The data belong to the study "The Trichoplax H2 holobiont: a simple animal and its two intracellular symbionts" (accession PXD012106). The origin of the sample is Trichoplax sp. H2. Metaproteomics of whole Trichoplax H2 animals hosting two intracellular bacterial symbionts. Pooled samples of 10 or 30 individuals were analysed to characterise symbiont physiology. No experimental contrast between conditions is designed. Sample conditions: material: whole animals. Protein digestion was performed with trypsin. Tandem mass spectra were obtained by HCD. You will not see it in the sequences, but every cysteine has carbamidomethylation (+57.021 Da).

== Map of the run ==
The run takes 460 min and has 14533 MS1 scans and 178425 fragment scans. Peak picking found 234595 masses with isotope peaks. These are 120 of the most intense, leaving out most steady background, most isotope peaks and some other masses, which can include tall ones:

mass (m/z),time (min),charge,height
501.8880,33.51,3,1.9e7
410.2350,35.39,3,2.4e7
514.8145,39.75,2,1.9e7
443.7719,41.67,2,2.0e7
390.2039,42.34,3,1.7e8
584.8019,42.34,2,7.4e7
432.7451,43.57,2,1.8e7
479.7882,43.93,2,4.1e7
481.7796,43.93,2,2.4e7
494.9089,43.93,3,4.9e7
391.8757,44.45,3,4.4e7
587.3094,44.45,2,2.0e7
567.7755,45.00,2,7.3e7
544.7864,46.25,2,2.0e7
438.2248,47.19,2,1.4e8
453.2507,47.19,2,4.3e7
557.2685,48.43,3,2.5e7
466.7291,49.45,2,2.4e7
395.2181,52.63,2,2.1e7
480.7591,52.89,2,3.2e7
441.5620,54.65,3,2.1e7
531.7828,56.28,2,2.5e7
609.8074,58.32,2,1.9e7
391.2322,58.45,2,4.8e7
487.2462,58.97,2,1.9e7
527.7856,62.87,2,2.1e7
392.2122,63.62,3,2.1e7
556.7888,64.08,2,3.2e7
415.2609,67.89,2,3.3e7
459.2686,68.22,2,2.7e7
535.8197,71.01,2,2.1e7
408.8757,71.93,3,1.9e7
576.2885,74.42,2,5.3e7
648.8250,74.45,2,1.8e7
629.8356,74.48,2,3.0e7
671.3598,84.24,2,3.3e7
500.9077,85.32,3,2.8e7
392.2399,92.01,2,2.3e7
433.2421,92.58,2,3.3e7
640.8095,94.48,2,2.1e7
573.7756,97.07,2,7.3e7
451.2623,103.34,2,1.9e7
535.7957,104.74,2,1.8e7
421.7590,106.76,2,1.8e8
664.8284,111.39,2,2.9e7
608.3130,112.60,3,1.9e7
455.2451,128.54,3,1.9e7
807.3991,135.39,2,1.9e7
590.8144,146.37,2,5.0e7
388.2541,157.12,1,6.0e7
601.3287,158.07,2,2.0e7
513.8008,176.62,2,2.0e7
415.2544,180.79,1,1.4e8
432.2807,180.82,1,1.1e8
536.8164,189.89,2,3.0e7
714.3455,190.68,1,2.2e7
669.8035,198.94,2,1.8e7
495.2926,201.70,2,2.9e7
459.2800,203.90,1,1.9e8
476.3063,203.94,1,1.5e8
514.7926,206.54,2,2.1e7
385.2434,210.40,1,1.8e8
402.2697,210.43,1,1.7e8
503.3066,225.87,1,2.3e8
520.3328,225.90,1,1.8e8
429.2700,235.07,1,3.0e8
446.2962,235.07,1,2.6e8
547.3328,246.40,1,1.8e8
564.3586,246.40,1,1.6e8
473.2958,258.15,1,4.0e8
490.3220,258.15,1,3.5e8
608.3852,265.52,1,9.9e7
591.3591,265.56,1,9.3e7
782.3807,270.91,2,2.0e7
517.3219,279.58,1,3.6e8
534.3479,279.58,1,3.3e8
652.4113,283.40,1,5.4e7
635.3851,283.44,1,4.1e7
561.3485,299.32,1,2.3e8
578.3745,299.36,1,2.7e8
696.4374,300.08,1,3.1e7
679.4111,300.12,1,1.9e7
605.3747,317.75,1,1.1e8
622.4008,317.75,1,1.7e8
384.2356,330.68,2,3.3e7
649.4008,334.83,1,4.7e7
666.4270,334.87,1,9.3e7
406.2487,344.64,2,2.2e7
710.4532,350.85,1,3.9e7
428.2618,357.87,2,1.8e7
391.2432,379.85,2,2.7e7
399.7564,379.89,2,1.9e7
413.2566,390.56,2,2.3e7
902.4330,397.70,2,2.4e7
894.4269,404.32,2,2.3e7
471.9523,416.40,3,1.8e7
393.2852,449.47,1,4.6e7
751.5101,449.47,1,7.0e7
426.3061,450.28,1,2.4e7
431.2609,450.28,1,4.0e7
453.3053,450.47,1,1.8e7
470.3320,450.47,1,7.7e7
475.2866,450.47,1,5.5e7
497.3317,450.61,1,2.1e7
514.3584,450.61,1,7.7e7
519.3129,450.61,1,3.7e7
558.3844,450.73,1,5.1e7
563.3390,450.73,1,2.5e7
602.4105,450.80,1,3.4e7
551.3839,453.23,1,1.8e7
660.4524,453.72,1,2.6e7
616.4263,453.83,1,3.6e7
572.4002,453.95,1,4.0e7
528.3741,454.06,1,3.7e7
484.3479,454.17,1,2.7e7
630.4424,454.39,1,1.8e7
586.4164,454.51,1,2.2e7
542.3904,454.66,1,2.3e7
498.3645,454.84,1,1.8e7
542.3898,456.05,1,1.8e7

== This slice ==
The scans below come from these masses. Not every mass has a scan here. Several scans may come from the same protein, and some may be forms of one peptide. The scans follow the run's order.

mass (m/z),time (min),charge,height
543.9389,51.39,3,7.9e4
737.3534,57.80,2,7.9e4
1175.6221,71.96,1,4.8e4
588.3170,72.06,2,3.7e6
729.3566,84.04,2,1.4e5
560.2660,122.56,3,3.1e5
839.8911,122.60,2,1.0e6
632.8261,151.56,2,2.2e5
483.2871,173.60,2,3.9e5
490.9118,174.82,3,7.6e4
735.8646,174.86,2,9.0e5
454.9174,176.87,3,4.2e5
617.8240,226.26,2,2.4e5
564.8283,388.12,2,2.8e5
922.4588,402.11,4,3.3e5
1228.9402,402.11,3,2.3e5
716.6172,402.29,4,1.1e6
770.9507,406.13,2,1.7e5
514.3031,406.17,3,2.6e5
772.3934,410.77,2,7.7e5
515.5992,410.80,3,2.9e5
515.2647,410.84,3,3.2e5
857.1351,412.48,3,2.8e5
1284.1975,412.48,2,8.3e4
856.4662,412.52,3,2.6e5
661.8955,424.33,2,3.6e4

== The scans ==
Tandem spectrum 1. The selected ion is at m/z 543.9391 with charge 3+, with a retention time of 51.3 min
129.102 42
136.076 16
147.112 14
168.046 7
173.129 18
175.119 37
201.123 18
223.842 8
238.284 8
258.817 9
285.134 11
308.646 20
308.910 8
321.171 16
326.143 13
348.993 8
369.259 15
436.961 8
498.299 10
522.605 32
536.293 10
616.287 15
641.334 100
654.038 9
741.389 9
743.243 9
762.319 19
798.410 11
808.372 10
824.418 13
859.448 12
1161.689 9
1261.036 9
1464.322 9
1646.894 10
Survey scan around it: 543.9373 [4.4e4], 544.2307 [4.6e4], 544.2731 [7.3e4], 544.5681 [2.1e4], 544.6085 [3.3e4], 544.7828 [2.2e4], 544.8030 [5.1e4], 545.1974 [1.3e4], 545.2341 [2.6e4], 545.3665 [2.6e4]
Proposed sequence: RIVEQDTM[+15.9949]PPSGQR
Reliability: fairly high
Identified fragments: 641.33 y6, 175.12 y1, 522.61 precursor-CH4SO^3, 321.17 y6^2, 369.26 b3, 824.42 b7-H2O, 498.30 b4, 741.39 b6

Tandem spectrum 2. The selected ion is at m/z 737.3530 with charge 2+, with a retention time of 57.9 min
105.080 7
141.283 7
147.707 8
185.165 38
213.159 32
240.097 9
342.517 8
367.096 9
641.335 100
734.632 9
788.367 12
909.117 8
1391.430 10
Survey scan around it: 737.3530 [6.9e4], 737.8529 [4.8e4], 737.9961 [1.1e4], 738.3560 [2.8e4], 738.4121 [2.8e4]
Proposed sequence: IVEQDTM[+15.9949]PPSGQR
Reliability: fairly high
Identified fragments: 641.34 y6, 185.17 a2, 213.16 b2, 788.37 y7

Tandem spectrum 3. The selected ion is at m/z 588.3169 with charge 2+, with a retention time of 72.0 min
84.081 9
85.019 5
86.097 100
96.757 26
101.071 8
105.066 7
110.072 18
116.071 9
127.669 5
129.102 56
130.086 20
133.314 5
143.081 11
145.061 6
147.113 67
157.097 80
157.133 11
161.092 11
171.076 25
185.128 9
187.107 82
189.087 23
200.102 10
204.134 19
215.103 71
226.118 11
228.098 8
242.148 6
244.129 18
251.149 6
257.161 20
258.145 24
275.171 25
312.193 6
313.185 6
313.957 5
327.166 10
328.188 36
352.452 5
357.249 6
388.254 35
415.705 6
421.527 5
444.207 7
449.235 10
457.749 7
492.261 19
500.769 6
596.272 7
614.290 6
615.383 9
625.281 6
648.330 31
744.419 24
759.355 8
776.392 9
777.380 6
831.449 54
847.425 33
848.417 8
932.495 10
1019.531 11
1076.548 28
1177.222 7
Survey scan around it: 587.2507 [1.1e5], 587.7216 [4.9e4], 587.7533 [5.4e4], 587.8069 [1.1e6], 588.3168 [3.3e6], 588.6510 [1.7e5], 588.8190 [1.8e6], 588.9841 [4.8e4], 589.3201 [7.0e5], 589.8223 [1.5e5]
Proposed sequence: VGSTSENIIQK
Reliability: high
Identified fragments: 86.10 Imm-L/I, 157.10 b2, 147.11 y1, 129.10 a2, 831.45 y7, 388.25 y3, 1076.55 y10, 275.17 y2, 171.08 int ST-H2O, 258.15 y2-NH3, 744.42 y6, 189.09 int ST, 257.16 y2-H2O, 130.09 y1-NH3, 244.13 b3, 226.12 b3-H2O, 1019.53 y9, 161.09 int ST-CO, 327.17 b4-H2O, 932.50 y8, 84.08 Imm-K-NH3, 615.38 y5, 101.07 Imm-Q, 457.75 y8-H2O^2, 444.21 int SENI, 242.15 int IQ, 145.06 int GS

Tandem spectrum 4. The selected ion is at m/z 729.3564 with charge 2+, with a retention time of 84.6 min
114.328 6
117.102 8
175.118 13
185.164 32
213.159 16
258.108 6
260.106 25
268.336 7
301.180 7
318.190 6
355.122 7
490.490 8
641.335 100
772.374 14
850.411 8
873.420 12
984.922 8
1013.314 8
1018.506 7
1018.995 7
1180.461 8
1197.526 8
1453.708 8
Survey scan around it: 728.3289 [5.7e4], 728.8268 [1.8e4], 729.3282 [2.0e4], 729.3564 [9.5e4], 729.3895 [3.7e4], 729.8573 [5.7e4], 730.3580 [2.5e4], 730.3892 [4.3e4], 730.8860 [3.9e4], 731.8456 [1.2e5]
Against scan 2, this peptide measures about 15.99 Da lighter. Shared peaks include that scan's b2 and y6. Moved by the same mass: that scan's y7 to 772.37.
Proposed sequence: IVEQDTMPPSGQR
Reliability: fairly high
Identified fragments: 641.34 y6, 185.16 a2, 213.16 b2, 772.37 y7, 175.12 y1, 873.42 y8, 258.11 int EQ

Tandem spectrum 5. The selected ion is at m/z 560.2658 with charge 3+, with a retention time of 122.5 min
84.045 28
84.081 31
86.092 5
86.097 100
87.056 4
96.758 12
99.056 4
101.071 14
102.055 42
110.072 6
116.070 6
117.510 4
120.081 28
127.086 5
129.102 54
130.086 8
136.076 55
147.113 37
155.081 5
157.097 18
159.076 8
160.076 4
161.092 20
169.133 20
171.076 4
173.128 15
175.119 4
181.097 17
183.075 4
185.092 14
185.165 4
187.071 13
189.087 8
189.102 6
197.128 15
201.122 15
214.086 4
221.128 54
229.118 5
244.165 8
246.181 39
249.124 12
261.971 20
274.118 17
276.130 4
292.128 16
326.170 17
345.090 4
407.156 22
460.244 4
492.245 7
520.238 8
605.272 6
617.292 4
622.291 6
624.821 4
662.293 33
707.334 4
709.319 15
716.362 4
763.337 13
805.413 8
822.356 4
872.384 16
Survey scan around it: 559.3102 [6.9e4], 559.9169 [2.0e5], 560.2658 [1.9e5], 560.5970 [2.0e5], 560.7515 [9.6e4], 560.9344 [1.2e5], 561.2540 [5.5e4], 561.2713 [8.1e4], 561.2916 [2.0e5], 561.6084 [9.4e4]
Proposed sequence: YQDIPVEATGSNCPK
Reliability: fairly high
Identified fragments: 86.10 Imm-L/I, 136.08 Imm-Y, 129.10 y1-H2O, 102.06 Imm-E, 147.11 y1, 662.29 y6, 84.08 Imm-K-NH3, 84.05 Imm-E-H2O, 407.16 b3, 326.17 int DIP, 274.12 b2-H2O, 292.13 b2, 101.07 Imm-Q, 763.34 y7, 244.17 y2, 520.24 b4, 130.09 y1-NH3, 492.25 a4, 605.27 y5, 87.06 Imm-N, 617.29 b5, 716.36 b6

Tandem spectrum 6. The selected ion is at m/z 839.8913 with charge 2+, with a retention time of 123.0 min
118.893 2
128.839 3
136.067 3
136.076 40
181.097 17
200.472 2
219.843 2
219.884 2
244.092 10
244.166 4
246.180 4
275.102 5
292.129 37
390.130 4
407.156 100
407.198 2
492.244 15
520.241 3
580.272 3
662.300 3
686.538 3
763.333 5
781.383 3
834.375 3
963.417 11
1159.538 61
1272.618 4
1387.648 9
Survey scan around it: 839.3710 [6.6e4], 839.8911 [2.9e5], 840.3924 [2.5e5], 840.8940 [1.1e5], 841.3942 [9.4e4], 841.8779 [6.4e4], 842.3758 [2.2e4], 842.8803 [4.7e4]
The same neutral mass as scan 5, at another charge. The peaks in common include that scan's b2, b3, b4, y2 and y7.
Proposed sequence: YQDIPVEATGSNCPK
Reliability: high
Identified fragments: 407.16 b3, 1159.54 y11, 136.08 Imm-Y, 292.13 b2, 492.24 a4, 963.42 y9, 244.09 int QD, 1387.65 y13, 275.10 b2-NH3, 763.33 y7, 1272.62 y12, 390.13 b3-NH3, 244.17 y2, 834.38 y8, 580.27 y11^2, 520.24 b4

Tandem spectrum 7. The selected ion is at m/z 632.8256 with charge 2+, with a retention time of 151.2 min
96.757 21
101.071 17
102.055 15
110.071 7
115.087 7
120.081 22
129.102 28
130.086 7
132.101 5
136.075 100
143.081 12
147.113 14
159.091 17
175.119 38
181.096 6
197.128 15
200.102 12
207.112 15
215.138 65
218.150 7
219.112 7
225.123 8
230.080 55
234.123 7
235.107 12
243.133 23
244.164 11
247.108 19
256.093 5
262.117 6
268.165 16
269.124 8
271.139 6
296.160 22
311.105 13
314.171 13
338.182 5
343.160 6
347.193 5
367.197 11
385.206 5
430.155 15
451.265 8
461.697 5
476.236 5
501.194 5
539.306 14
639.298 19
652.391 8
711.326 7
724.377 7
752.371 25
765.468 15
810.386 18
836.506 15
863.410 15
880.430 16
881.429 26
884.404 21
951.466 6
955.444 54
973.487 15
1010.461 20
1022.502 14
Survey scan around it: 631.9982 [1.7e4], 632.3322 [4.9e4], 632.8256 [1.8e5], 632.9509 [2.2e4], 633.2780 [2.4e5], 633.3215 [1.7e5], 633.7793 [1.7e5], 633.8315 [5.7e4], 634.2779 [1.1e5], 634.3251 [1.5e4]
Proposed sequence: ELAAQIYEEAK
Reliability: high
Identified fragments: 136.08 Imm-Y, 215.14 a2, 129.10 y1-H2O, 752.37 y6, 243.13 b2, 296.16 b3-H2O, 639.30 y5, 101.07 Imm-Q, 880.43 y7, 102.06 a1, 863.41 y7-NH3, 147.11 y1, 1022.50 y9, 314.17 b3, 367.20 b4-H2O, 225.12 b2-H2O, 130.09 y1-NH3, 218.15 y2, 271.14 int AAQ, 951.47 y8, 385.21 b4, 347.19 y3, 476.24 y4
Apparently also in the isolation window: YM[+15.9949]ACCLLYR, charge 2, m/z 633.28; its peaks: 175.12 y1, 311.11 b2, 338.18 y2, 451.27 y3, 724.38 y5, 884.40 y6, 955.44 y7

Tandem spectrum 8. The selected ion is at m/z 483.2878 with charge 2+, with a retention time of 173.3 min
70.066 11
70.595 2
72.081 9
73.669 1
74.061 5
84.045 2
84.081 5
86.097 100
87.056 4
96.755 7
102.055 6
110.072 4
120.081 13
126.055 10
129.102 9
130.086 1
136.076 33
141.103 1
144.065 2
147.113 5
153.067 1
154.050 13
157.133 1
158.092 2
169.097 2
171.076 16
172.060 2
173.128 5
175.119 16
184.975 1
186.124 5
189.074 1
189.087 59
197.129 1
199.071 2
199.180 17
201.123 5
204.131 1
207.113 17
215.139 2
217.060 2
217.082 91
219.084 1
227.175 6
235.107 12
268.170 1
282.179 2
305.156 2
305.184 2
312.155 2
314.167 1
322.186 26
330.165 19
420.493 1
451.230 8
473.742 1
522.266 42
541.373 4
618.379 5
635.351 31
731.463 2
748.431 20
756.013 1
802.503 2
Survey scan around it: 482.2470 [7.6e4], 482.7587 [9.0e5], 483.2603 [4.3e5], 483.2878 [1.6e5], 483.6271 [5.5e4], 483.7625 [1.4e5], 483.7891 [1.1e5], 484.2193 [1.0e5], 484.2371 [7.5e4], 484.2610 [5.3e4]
Proposed sequence: YAISIITGK
Reliability: high
Identified fragments: 86.10 Imm-L/I, 136.08 Imm-Y, 207.11 a2, 235.11 b2, 129.10 y1-H2O, 84.08 Imm-K-NH3, 618.38 y6, 147.11 y1, 186.12 y2-H2O, 74.06 Imm-T, 201.12 y4-NH3^2, 305.18 y3, 731.46 y7, 802.50 y8, 130.09 y1-NH3, 204.13 y2
Apparently also in the isolation window: SELLAEFR, charge 2, m/z 482.76; its peaks: 175.12 y1, 217.08 b2, 322.19 y2, 330.17 b3, 451.23 y3, 522.27 y4, 635.35 y5, 748.43 y6

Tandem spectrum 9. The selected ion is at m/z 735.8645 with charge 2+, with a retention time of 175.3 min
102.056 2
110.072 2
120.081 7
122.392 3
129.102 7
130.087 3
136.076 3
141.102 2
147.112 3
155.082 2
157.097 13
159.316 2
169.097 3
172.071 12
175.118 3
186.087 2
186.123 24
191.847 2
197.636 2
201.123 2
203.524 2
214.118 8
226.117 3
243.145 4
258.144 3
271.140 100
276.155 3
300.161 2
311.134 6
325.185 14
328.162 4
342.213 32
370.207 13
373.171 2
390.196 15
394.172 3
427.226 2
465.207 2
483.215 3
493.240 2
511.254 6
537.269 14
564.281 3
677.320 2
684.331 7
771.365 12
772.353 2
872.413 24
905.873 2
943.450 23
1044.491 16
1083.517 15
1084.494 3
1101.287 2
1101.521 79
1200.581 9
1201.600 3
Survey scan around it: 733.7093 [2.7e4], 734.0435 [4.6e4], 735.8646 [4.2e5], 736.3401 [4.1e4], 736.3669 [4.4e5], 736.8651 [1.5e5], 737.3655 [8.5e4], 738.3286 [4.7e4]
Proposed sequence: VGNVGTATSFFNEK
Reliability: high
Identified fragments: 271.14 b3, 1101.52 y10, 342.21 a4, 186.12 int NV-CO, 872.41 y7, 943.45 y8, 1044.49 y9, 390.20 y3, 1083.52 y10-H2O, 537.27 y4, 157.10 b2, 370.21 b4, 771.37 y6, 172.07 int GN, 1200.58 y11, 214.12 int NV, 120.08 Imm-F, 684.33 y5, 129.10 a2, 511.25 b6-NH3, 243.15 a3, 328.16 int GNVG, 147.11 y1, 276.16 y2, 130.09 y1-NH3, 1084.49 y10-NH3, 258.14 y2-H2O, 427.23 b5, 677.32 y13-H2O^2, 373.17 y3-NH3, 102.06 Imm-E

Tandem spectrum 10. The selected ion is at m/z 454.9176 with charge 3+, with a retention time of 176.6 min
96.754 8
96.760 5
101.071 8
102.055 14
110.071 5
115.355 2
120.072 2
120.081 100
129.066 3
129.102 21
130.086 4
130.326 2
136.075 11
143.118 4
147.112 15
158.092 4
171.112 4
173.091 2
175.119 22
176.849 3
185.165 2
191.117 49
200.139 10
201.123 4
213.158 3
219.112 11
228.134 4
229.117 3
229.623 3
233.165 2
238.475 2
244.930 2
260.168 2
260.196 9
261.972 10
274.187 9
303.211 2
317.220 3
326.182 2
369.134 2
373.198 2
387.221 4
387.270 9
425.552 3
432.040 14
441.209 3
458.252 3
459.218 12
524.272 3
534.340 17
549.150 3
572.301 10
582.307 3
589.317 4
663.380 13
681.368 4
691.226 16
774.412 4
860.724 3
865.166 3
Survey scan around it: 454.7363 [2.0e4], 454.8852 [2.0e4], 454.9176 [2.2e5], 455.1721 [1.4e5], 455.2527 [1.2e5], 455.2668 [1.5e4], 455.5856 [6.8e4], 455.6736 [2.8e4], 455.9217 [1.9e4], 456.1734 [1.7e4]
Proposed sequence: KGADSLQEFLVR
Reliability: high
Identified fragments: 120.08 b3-H2O^2, 175.12 y1, 534.34 y4, 102.06 Imm-E, 663.38 y5, 459.22 b5, 572.30 b6, 274.19 y2, 387.27 y3, 101.07 Imm-Q, 158.09 y1-NH3, 201.12 int SL, 774.41 y6-NH3, 387.22 y6-H2O^2, 589.32 y10^2, 129.07 int GA, 441.21 b5-H2O, 213.16 int LV, 185.17 int LV-CO

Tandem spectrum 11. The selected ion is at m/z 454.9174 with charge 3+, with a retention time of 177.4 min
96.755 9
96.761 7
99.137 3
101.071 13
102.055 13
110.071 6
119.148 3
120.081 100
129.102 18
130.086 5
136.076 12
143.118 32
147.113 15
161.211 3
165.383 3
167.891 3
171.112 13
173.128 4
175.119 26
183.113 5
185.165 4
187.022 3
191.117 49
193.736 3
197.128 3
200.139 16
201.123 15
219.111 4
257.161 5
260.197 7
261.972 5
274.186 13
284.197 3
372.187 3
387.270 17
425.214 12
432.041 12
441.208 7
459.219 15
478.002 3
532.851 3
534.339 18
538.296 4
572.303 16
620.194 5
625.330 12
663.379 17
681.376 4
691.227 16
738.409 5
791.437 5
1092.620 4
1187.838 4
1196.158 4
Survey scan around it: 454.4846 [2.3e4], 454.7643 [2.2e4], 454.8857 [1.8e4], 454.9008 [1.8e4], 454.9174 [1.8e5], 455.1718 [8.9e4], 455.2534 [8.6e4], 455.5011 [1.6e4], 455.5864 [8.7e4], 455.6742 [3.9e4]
Same precursor as scan 10. Recurring here: scan 10's b5, b6, y1, y2, y3, y4 and y5.
Proposed sequence: KGADSLQEFLVR
Reliability: high
Identified fragments: 120.08 b3-H2O^2, 175.12 y1, 534.34 y4, 663.38 y5, 387.27 y3, 572.30 b6, 459.22 b5, 274.19 y2, 102.06 Imm-E, 101.07 Imm-Q, 441.21 b5-H2O, 791.44 y6, 257.16 b3, 372.19 b4

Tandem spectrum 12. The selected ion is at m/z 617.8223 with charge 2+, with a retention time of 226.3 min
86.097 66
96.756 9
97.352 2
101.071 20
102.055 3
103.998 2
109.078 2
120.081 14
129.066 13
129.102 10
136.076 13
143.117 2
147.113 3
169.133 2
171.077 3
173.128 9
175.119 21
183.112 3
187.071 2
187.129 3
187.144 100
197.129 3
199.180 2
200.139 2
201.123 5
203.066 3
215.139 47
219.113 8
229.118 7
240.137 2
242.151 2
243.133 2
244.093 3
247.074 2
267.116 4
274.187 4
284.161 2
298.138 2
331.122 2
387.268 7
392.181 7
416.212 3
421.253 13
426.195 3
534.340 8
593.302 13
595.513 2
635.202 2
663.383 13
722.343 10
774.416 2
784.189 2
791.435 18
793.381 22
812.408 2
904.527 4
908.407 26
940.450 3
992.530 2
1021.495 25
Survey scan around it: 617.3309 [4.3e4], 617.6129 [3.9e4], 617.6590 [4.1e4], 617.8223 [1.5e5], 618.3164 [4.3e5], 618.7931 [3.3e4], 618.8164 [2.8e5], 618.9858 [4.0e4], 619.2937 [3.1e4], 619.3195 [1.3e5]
Against scan 11, the neutral mass is about 128.10 Da lighter. Recurring here: scan 11's y1, y2, y3, y4, y5 and y6. Shifted by that mass: that scan's b3 to 129.07 (b2 here), b4 to 244.09 (b3 here), b5 to 331.12 (b4 here).
Proposed sequence: GADSLQEFLVR
Reliability: high
Identified fragments: 86.10 Imm-L/I, 175.12 y1, 101.07 a2, 791.44 y6, 120.08 Imm-F, 129.07 b2, 663.38 y5, 534.34 y4, 387.27 y3, 274.19 y2, 904.53 y7, 102.06 Imm-E, 244.09 b3, 426.20 b5-H2O, 331.12 b4, 774.42 y6-NH3
Apparently also in the isolation window: TLLDAEGDVFR, charge 2, m/z 618.32; its peaks: 215.14 b2, 421.25 y3, 593.30 y5, 722.34 y6, 793.38 y7, 908.41 y8, 1021.50 y9

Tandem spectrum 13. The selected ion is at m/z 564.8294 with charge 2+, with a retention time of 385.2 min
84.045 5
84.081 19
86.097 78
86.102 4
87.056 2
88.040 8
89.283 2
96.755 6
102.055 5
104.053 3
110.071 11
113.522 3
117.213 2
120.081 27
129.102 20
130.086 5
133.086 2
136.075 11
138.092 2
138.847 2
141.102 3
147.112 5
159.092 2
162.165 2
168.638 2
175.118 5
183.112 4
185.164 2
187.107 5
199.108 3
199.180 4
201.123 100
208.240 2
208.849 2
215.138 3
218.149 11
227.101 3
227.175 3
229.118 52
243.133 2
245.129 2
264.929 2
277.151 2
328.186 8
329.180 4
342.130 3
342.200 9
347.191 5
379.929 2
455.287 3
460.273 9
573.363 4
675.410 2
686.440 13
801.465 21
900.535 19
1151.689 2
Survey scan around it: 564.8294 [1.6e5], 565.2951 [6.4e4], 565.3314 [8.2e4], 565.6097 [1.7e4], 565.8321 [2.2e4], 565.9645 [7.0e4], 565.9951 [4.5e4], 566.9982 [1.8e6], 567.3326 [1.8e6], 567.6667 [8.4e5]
Proposed sequence: DLVDLLLEAK
Reliability: high
Identified fragments: 201.12 a2, 86.10 Imm-L/I, 229.12 b2, 801.47 y7, 129.10 y1-H2O, 84.08 Imm-K-NH3, 900.54 y8, 686.44 y6, 218.15 y2, 460.27 y4, 342.20 int DLL, 328.19 b3, 88.04 a1, 84.05 Imm-E-H2O, 147.11 y1, 102.06 Imm-E, 347.19 y3, 130.09 y1-NH3, 329.18 y3-H2O, 573.36 y5, 199.18 int LL-CO, 455.29 int DLLL, 227.18 int LL, 215.14 int LE-CO, 243.13 int LE

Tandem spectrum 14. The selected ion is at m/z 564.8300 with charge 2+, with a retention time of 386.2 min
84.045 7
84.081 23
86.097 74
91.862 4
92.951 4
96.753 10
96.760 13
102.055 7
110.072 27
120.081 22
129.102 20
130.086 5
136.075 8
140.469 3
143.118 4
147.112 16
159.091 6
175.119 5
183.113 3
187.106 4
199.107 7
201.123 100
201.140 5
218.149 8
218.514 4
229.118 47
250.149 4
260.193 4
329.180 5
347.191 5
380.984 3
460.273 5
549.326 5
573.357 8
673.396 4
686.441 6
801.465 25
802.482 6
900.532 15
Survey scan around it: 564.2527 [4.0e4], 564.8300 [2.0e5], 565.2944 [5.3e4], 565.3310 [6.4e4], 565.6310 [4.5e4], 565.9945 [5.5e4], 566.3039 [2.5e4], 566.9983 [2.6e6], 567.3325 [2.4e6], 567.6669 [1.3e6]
Same precursor as scan 13. Recurring here: that scan's y1, y2, y3, y4, y5, y6, y7 and y8.
Proposed sequence: DLVDLLLEAK
Reliability: high
Identified fragments: 201.12 a2, 86.10 Imm-L/I, 229.12 b2, 801.47 y7, 84.08 Imm-K-NH3, 129.10 y1-H2O, 147.11 y1, 900.53 y8, 218.15 y2, 573.36 y5, 102.06 Imm-E, 84.05 Imm-E-H2O, 686.44 y6, 329.18 y3-H2O, 460.27 y4, 130.09 y1-NH3, 347.19 y3

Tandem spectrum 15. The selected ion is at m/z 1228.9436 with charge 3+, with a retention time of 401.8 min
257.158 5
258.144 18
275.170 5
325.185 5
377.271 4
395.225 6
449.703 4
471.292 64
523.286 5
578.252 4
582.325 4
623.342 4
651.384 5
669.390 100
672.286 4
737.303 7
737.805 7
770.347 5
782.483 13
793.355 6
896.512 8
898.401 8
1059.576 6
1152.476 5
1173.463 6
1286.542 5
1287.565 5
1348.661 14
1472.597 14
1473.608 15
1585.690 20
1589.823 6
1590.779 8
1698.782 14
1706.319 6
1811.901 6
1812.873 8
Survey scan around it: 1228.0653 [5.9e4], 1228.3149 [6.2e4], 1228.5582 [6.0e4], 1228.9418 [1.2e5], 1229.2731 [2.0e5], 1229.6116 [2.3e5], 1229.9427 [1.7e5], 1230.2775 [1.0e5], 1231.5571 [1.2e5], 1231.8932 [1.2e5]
Proposed sequence: HIEEFNQCDLGEIILGNIELCQYNIPTPVQK
Reliability: high
Identified fragments: 669.39 y6, 471.29 y4, 1585.69 b13, 258.14 y2-NH3, 1473.61 b12 M+1, 1472.60 b12, 1698.78 b14, 782.48 y7, 896.51 y8, 898.40 b7, 1059.58 y9, 395.23 int PTPV, 1173.46 b9, 1589.82 y13, 793.36 b13^2, 651.38 y6-H2O, 770.35 b6, 523.29 int PTPVQ, 325.19 int NIP, 257.16 y2-H2O, 1286.54 b10, 275.17 y2, 672.29 b11^2, 449.70 b7^2

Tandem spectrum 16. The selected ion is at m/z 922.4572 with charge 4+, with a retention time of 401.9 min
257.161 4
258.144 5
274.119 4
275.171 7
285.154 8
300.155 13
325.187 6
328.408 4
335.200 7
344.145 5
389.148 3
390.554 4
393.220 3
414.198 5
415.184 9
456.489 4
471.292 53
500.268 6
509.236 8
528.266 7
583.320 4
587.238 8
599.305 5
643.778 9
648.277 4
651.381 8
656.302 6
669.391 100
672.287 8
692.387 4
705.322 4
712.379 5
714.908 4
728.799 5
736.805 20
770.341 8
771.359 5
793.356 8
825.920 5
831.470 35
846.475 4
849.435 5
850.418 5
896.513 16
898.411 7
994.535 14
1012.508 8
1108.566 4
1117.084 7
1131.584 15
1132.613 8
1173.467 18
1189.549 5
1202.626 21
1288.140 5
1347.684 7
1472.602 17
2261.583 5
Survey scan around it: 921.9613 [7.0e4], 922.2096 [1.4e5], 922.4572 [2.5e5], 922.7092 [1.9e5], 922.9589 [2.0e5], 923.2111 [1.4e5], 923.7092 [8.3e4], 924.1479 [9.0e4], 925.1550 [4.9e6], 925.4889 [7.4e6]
Proposed sequence: HIEEFNQCDLGEIILGNIELCQYNIPTPVQK at M+2
Reliability: fairly high
Identified fragments: 669.39 y6, 471.29 y4, 736.81 b12^2, 1173.47 b9, 1472.60 b12, 896.51 y8, 300.16 int LGE, 415.18 int DLGE, 643.78 b10^2, 672.29 b11^2, 285.15 int LGN, 793.36 b13^2, 587.24 b9^2, 651.38 y6-H2O, 509.24 b4, 770.34 b6, 898.41 b7, 275.17 y2, 335.20 y6^2, 1347.68 y11, 656.30 b5, 325.19 int NIP, 414.20 int GNIE, 258.14 y2-NH3, 257.16 y2-H2O, 274.12 int LC, 389.15 int CDL

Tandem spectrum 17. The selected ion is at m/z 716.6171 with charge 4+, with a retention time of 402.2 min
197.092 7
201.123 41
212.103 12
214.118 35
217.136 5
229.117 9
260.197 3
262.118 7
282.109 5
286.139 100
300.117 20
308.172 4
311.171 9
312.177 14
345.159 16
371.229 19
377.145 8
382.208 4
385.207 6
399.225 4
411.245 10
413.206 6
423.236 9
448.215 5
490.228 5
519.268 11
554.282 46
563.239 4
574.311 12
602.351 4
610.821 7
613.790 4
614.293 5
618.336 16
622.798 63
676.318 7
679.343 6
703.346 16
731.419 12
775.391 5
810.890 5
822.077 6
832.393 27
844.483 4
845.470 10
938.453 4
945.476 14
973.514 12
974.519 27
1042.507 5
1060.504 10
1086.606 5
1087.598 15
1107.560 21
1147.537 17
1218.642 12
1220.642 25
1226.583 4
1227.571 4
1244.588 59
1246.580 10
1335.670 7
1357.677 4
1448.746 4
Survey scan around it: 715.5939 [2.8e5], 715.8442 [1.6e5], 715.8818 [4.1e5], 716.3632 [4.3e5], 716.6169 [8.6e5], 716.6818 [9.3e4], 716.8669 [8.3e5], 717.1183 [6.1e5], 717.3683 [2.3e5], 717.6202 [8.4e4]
Proposed sequence: GLDIPNVAHVINFDLPSDIEEYVHR at M+1
Reliability: fairly high
Next best: GLDIPNVAHVIN[+0.9840]FDLPSDIEEYVHR - very low
Identified fragments (top candidate): 286.14 b3, 622.80 y10^2, 1244.59 y10, 201.12 int LD-CO, 214.12 int NV, 832.39 y6, 300.12 int PSD, 371.23 a4, 1147.54 y9, 618.34 int PNVAHV, 703.35 y5, 312.18 y2, 945.48 y7, 574.31 y4, 212.10 int PN, 519.27 int PNVAH, 1060.50 y8, 411.25 y3, 229.12 int LD, 311.17 int PNV, 377.15 int NFD, 1335.67 b24-H2O^2, 262.12 int NF, 822.08 y21^3, 679.34 y11^2, 490.23 int INFD, 282.11 int PSD-H2O, 614.29 y10-H2O^2 M+1, 399.23 b4, 382.21 int PNVA, 613.79 y10-H2O^2, 308.17 int VAH, 1357.68 y11, 1227.57 y10-NH3

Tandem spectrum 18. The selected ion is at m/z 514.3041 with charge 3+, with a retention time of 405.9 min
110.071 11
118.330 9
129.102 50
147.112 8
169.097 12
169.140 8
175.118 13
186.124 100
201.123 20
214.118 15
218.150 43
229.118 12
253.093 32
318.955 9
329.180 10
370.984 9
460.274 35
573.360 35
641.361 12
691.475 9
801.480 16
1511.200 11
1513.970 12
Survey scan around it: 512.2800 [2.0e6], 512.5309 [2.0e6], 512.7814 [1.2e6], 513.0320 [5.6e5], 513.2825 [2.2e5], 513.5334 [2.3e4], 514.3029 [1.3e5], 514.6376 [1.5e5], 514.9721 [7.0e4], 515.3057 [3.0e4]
Against scan 14, this peptide measures about 412.25 Da heavier. Shared peaks include scan 14's y1, y2, y4 and y5. Shifted by that mass: scan 14's b2 to 641.36 (b6 here).
Proposed sequence: NVAKDLVDLLLEAK
Reliability: high
Identified fragments: 186.12 a2, 129.10 y1-H2O, 218.15 y2, 460.27 y4, 573.36 y5, 201.12 y2-NH3, 214.12 b2, 229.12 int DL, 641.36 b6, 329.18 y3-H2O, 147.11 y1

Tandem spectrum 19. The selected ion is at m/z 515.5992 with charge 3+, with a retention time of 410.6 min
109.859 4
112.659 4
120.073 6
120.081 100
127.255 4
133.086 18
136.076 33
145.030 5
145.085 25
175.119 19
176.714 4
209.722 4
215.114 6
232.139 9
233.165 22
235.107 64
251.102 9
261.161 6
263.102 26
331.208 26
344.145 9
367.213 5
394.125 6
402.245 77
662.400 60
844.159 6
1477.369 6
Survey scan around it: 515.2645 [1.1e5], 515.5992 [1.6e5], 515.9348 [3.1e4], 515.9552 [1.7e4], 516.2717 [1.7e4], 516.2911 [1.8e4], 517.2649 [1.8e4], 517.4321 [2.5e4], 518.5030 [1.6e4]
Proposed sequence: DFLDDYIFLAVGR at M+1
Reliability: high
Identified fragments: 120.08 Imm-F, 402.25 y4, 235.11 a2, 662.40 y6, 136.08 Imm-Y, 263.10 b2, 331.21 y3, 233.17 int FL-CO, 175.12 y1, 232.14 y2, 344.15 int LDD, 261.16 int FL, 394.13 int DDY, 215.11 y2-NH3

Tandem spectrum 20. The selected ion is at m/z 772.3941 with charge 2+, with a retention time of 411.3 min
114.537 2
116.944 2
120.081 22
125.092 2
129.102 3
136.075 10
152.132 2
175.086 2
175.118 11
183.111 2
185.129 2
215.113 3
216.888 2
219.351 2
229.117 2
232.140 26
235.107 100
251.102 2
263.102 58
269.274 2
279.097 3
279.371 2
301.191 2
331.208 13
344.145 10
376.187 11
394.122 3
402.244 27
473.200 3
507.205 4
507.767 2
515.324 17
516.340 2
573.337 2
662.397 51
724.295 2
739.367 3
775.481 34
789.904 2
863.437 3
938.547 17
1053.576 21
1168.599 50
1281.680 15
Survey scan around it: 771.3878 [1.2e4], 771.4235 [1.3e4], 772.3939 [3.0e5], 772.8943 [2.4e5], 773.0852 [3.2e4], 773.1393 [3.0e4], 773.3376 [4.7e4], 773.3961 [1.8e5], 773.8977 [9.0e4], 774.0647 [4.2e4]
Proposed sequence: DFLDDYIFLAVGR
Reliability: high
Identified fragments: 235.11 a2, 263.10 b2, 662.40 y6, 1168.60 y10, 775.48 y7, 402.24 y4, 232.14 y2, 120.08 Imm-F, 1053.58 y9, 515.32 y5, 938.55 y8, 1281.68 y11, 331.21 y3, 376.19 b3, 175.12 y1, 344.15 int LDD, 136.08 Imm-Y, 507.21 int LDDY, 279.10 int DY, 394.12 int DDY, 215.11 y2-NH3, 473.20 b4-H2O, 229.12 int LD, 185.13 int LA, 251.10 int DY-CO

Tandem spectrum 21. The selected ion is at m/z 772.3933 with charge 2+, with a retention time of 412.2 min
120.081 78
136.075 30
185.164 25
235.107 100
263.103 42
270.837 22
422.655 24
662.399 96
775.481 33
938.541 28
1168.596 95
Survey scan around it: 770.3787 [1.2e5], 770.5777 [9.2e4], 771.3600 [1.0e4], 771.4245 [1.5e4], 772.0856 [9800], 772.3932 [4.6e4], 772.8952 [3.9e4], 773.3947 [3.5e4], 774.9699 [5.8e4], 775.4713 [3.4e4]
The same precursor as scan 20. Recurring here: scan 20's b2, y6, y7, y8 and y10.
Proposed sequence: DFLDDYIFLAVGR
Reliability: fairly high
Identified fragments: 235.11 a2, 662.40 y6, 1168.60 y10, 120.08 Imm-F, 263.10 b2, 775.48 y7, 136.08 Imm-Y, 938.54 y8

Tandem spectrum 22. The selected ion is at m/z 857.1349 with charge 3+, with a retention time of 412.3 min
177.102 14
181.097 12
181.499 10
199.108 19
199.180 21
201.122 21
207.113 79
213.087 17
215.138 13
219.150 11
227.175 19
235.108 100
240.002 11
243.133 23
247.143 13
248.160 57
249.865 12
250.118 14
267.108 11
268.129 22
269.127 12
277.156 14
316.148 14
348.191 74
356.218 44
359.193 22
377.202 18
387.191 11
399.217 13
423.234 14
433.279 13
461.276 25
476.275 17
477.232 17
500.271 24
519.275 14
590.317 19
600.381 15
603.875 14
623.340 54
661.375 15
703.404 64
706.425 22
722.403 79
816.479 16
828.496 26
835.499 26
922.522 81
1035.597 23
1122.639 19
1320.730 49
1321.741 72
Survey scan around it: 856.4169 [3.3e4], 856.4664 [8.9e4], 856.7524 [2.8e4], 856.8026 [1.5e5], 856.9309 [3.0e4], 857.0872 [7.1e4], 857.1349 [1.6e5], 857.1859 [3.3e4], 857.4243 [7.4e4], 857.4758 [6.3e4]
Proposed sequence: AYLLELLNSTEPTSLSLVFVETK at M+2
Reliability: high
Identified fragments: 235.11 b2, 922.52 y8, 207.11 a2, 722.40 y6, 348.19 b3, 1321.74 y12 M+1, 703.40 b6, 248.16 y2, 623.34 y5, 1320.73 y12, 356.22 int LLE, 835.50 y7, 461.28 b4, 243.13 int LE, 1035.60 y9, 359.19 y3-H2O, 201.12 int SL, 199.18 int LL-CO, 227.18 int LL, 1122.64 y10, 199.11 int PT, 590.32 b5, 377.20 y3, 477.23 int FVET, 476.28 y4, 816.48 b7, 277.16 int YL, 215.14 int LE-CO, 247.14 int VF, 433.28 a4, 181.10 int PT-H2O, 219.15 int VF-CO

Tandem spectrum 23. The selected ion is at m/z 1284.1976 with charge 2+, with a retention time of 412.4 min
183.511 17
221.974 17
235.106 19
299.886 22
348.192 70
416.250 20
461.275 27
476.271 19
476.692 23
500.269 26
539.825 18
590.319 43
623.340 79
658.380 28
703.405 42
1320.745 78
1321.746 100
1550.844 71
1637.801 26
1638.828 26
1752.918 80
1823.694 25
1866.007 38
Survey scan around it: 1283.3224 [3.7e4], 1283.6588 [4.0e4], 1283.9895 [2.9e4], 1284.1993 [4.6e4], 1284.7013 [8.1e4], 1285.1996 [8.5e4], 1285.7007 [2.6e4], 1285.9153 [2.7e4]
Proposed sequence: AYLLELLNSTEPTSLSLVFVETK
Reliability: fairly high
Identified fragments: 1321.75 y12 M+1, 623.34 y5, 1320.75 y12, 1550.84 y14, 348.19 b3, 590.32 b5, 703.41 b6, 461.28 b4, 476.27 y4, 235.11 b2

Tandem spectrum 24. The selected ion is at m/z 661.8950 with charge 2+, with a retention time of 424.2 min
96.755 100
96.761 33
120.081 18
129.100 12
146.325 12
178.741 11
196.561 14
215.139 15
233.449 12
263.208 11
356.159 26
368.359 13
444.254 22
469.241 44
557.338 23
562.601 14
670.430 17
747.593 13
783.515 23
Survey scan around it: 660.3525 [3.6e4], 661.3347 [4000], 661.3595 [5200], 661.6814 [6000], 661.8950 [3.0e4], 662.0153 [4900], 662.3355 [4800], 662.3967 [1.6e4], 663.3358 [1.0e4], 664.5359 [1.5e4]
Proposed sequence: [-17.0265]-QFPLALILAPTR
Reliability: high
Identified fragments: 469.24 b4, 356.16 b3, 557.34 y5, 783.52 y7, 444.25 y4, 120.08 Imm-F, 670.43 y6

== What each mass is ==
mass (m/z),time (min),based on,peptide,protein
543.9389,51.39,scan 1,RIVEQDTM[+15.9949]PPSGQR,RNA helicase (B3SCV4)
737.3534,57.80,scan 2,IVEQDTM[+15.9949]PPSGQR,RNA helicase (B3SCV4)
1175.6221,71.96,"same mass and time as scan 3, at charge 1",VGSTSENIIQK,RNA helicase (B3SCV4)
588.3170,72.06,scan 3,VGSTSENIIQK,RNA helicase (B3SCV4)
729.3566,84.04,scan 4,IVEQDTMPPSGQR,RNA helicase (B3SCV4)
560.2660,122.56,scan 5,YQDIPVEATGSNCPK,RNA helicase (B3SCV4)
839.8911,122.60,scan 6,YQDIPVEATGSNCPK,RNA helicase (B3SCV4)
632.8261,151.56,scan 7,ELAAQIYEEAK,RNA helicase (B3SCV4)
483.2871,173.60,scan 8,YAISIITGK,RNA helicase (B3SCV4)
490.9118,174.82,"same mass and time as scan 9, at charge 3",VGNVGTATSFFNEK,RNA helicase (B3SCV4)
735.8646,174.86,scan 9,VGNVGTATSFFNEK,RNA helicase (B3SCV4)
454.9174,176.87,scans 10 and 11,KGADSLQEFLVR,RNA helicase (B3SCV4)
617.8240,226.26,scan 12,GADSLQEFLVR,RNA helicase (B3SCV4)
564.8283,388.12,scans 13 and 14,DLVDLLLEAK,RNA helicase (B3SCV4)
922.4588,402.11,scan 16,HIEEFNQCDLGEIILGNIELCQYNIPTPVQK at M+2,RNA helicase (B3SCV4)
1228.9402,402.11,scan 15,HIEEFNQCDLGEIILGNIELCQYNIPTPVQK,RNA helicase (B3SCV4)
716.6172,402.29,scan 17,GLDIPNVAHVINFDLPSDIEEYVHR at M+1,RNA helicase (B3SCV4)
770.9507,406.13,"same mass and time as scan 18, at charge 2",NVAKDLVDLLLEAK,RNA helicase (B3SCV4)
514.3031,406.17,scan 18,NVAKDLVDLLLEAK,RNA helicase (B3SCV4)
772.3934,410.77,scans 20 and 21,DFLDDYIFLAVGR,RNA helicase (B3SCV4)
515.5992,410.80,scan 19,DFLDDYIFLAVGR at M+1,RNA helicase (B3SCV4)
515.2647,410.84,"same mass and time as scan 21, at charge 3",DFLDDYIFLAVGR,RNA helicase (B3SCV4)
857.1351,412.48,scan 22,AYLLELLNSTEPTSLSLVFVETK at M+2,RNA helicase (B3SCV4)
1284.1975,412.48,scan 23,AYLLELLNSTEPTSLSLVFVETK,RNA helicase (B3SCV4)
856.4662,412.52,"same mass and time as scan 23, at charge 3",AYLLELLNSTEPTSLSLVFVETK,RNA helicase (B3SCV4)
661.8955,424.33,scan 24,[-17.0265]-QFPLALILAPTR,RNA helicase (B3SCV4)

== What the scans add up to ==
- Scans 1, 2, 3, 4, 5, 6, 7, 8, 9, 10, 11, 12, 13, 14, 15, 16, 17, 18, 19, 20, 21, 22, 23 and 24: 16 peptides of RNA helicase (TRIADDRAFT_33552, B3SCV4, Trichoplax adhaerens). These scans cover residues 89-143, 187-209, 285-298, 317-340, 351-385, 426-450, 457-470 and 473-486 of its 524 residues.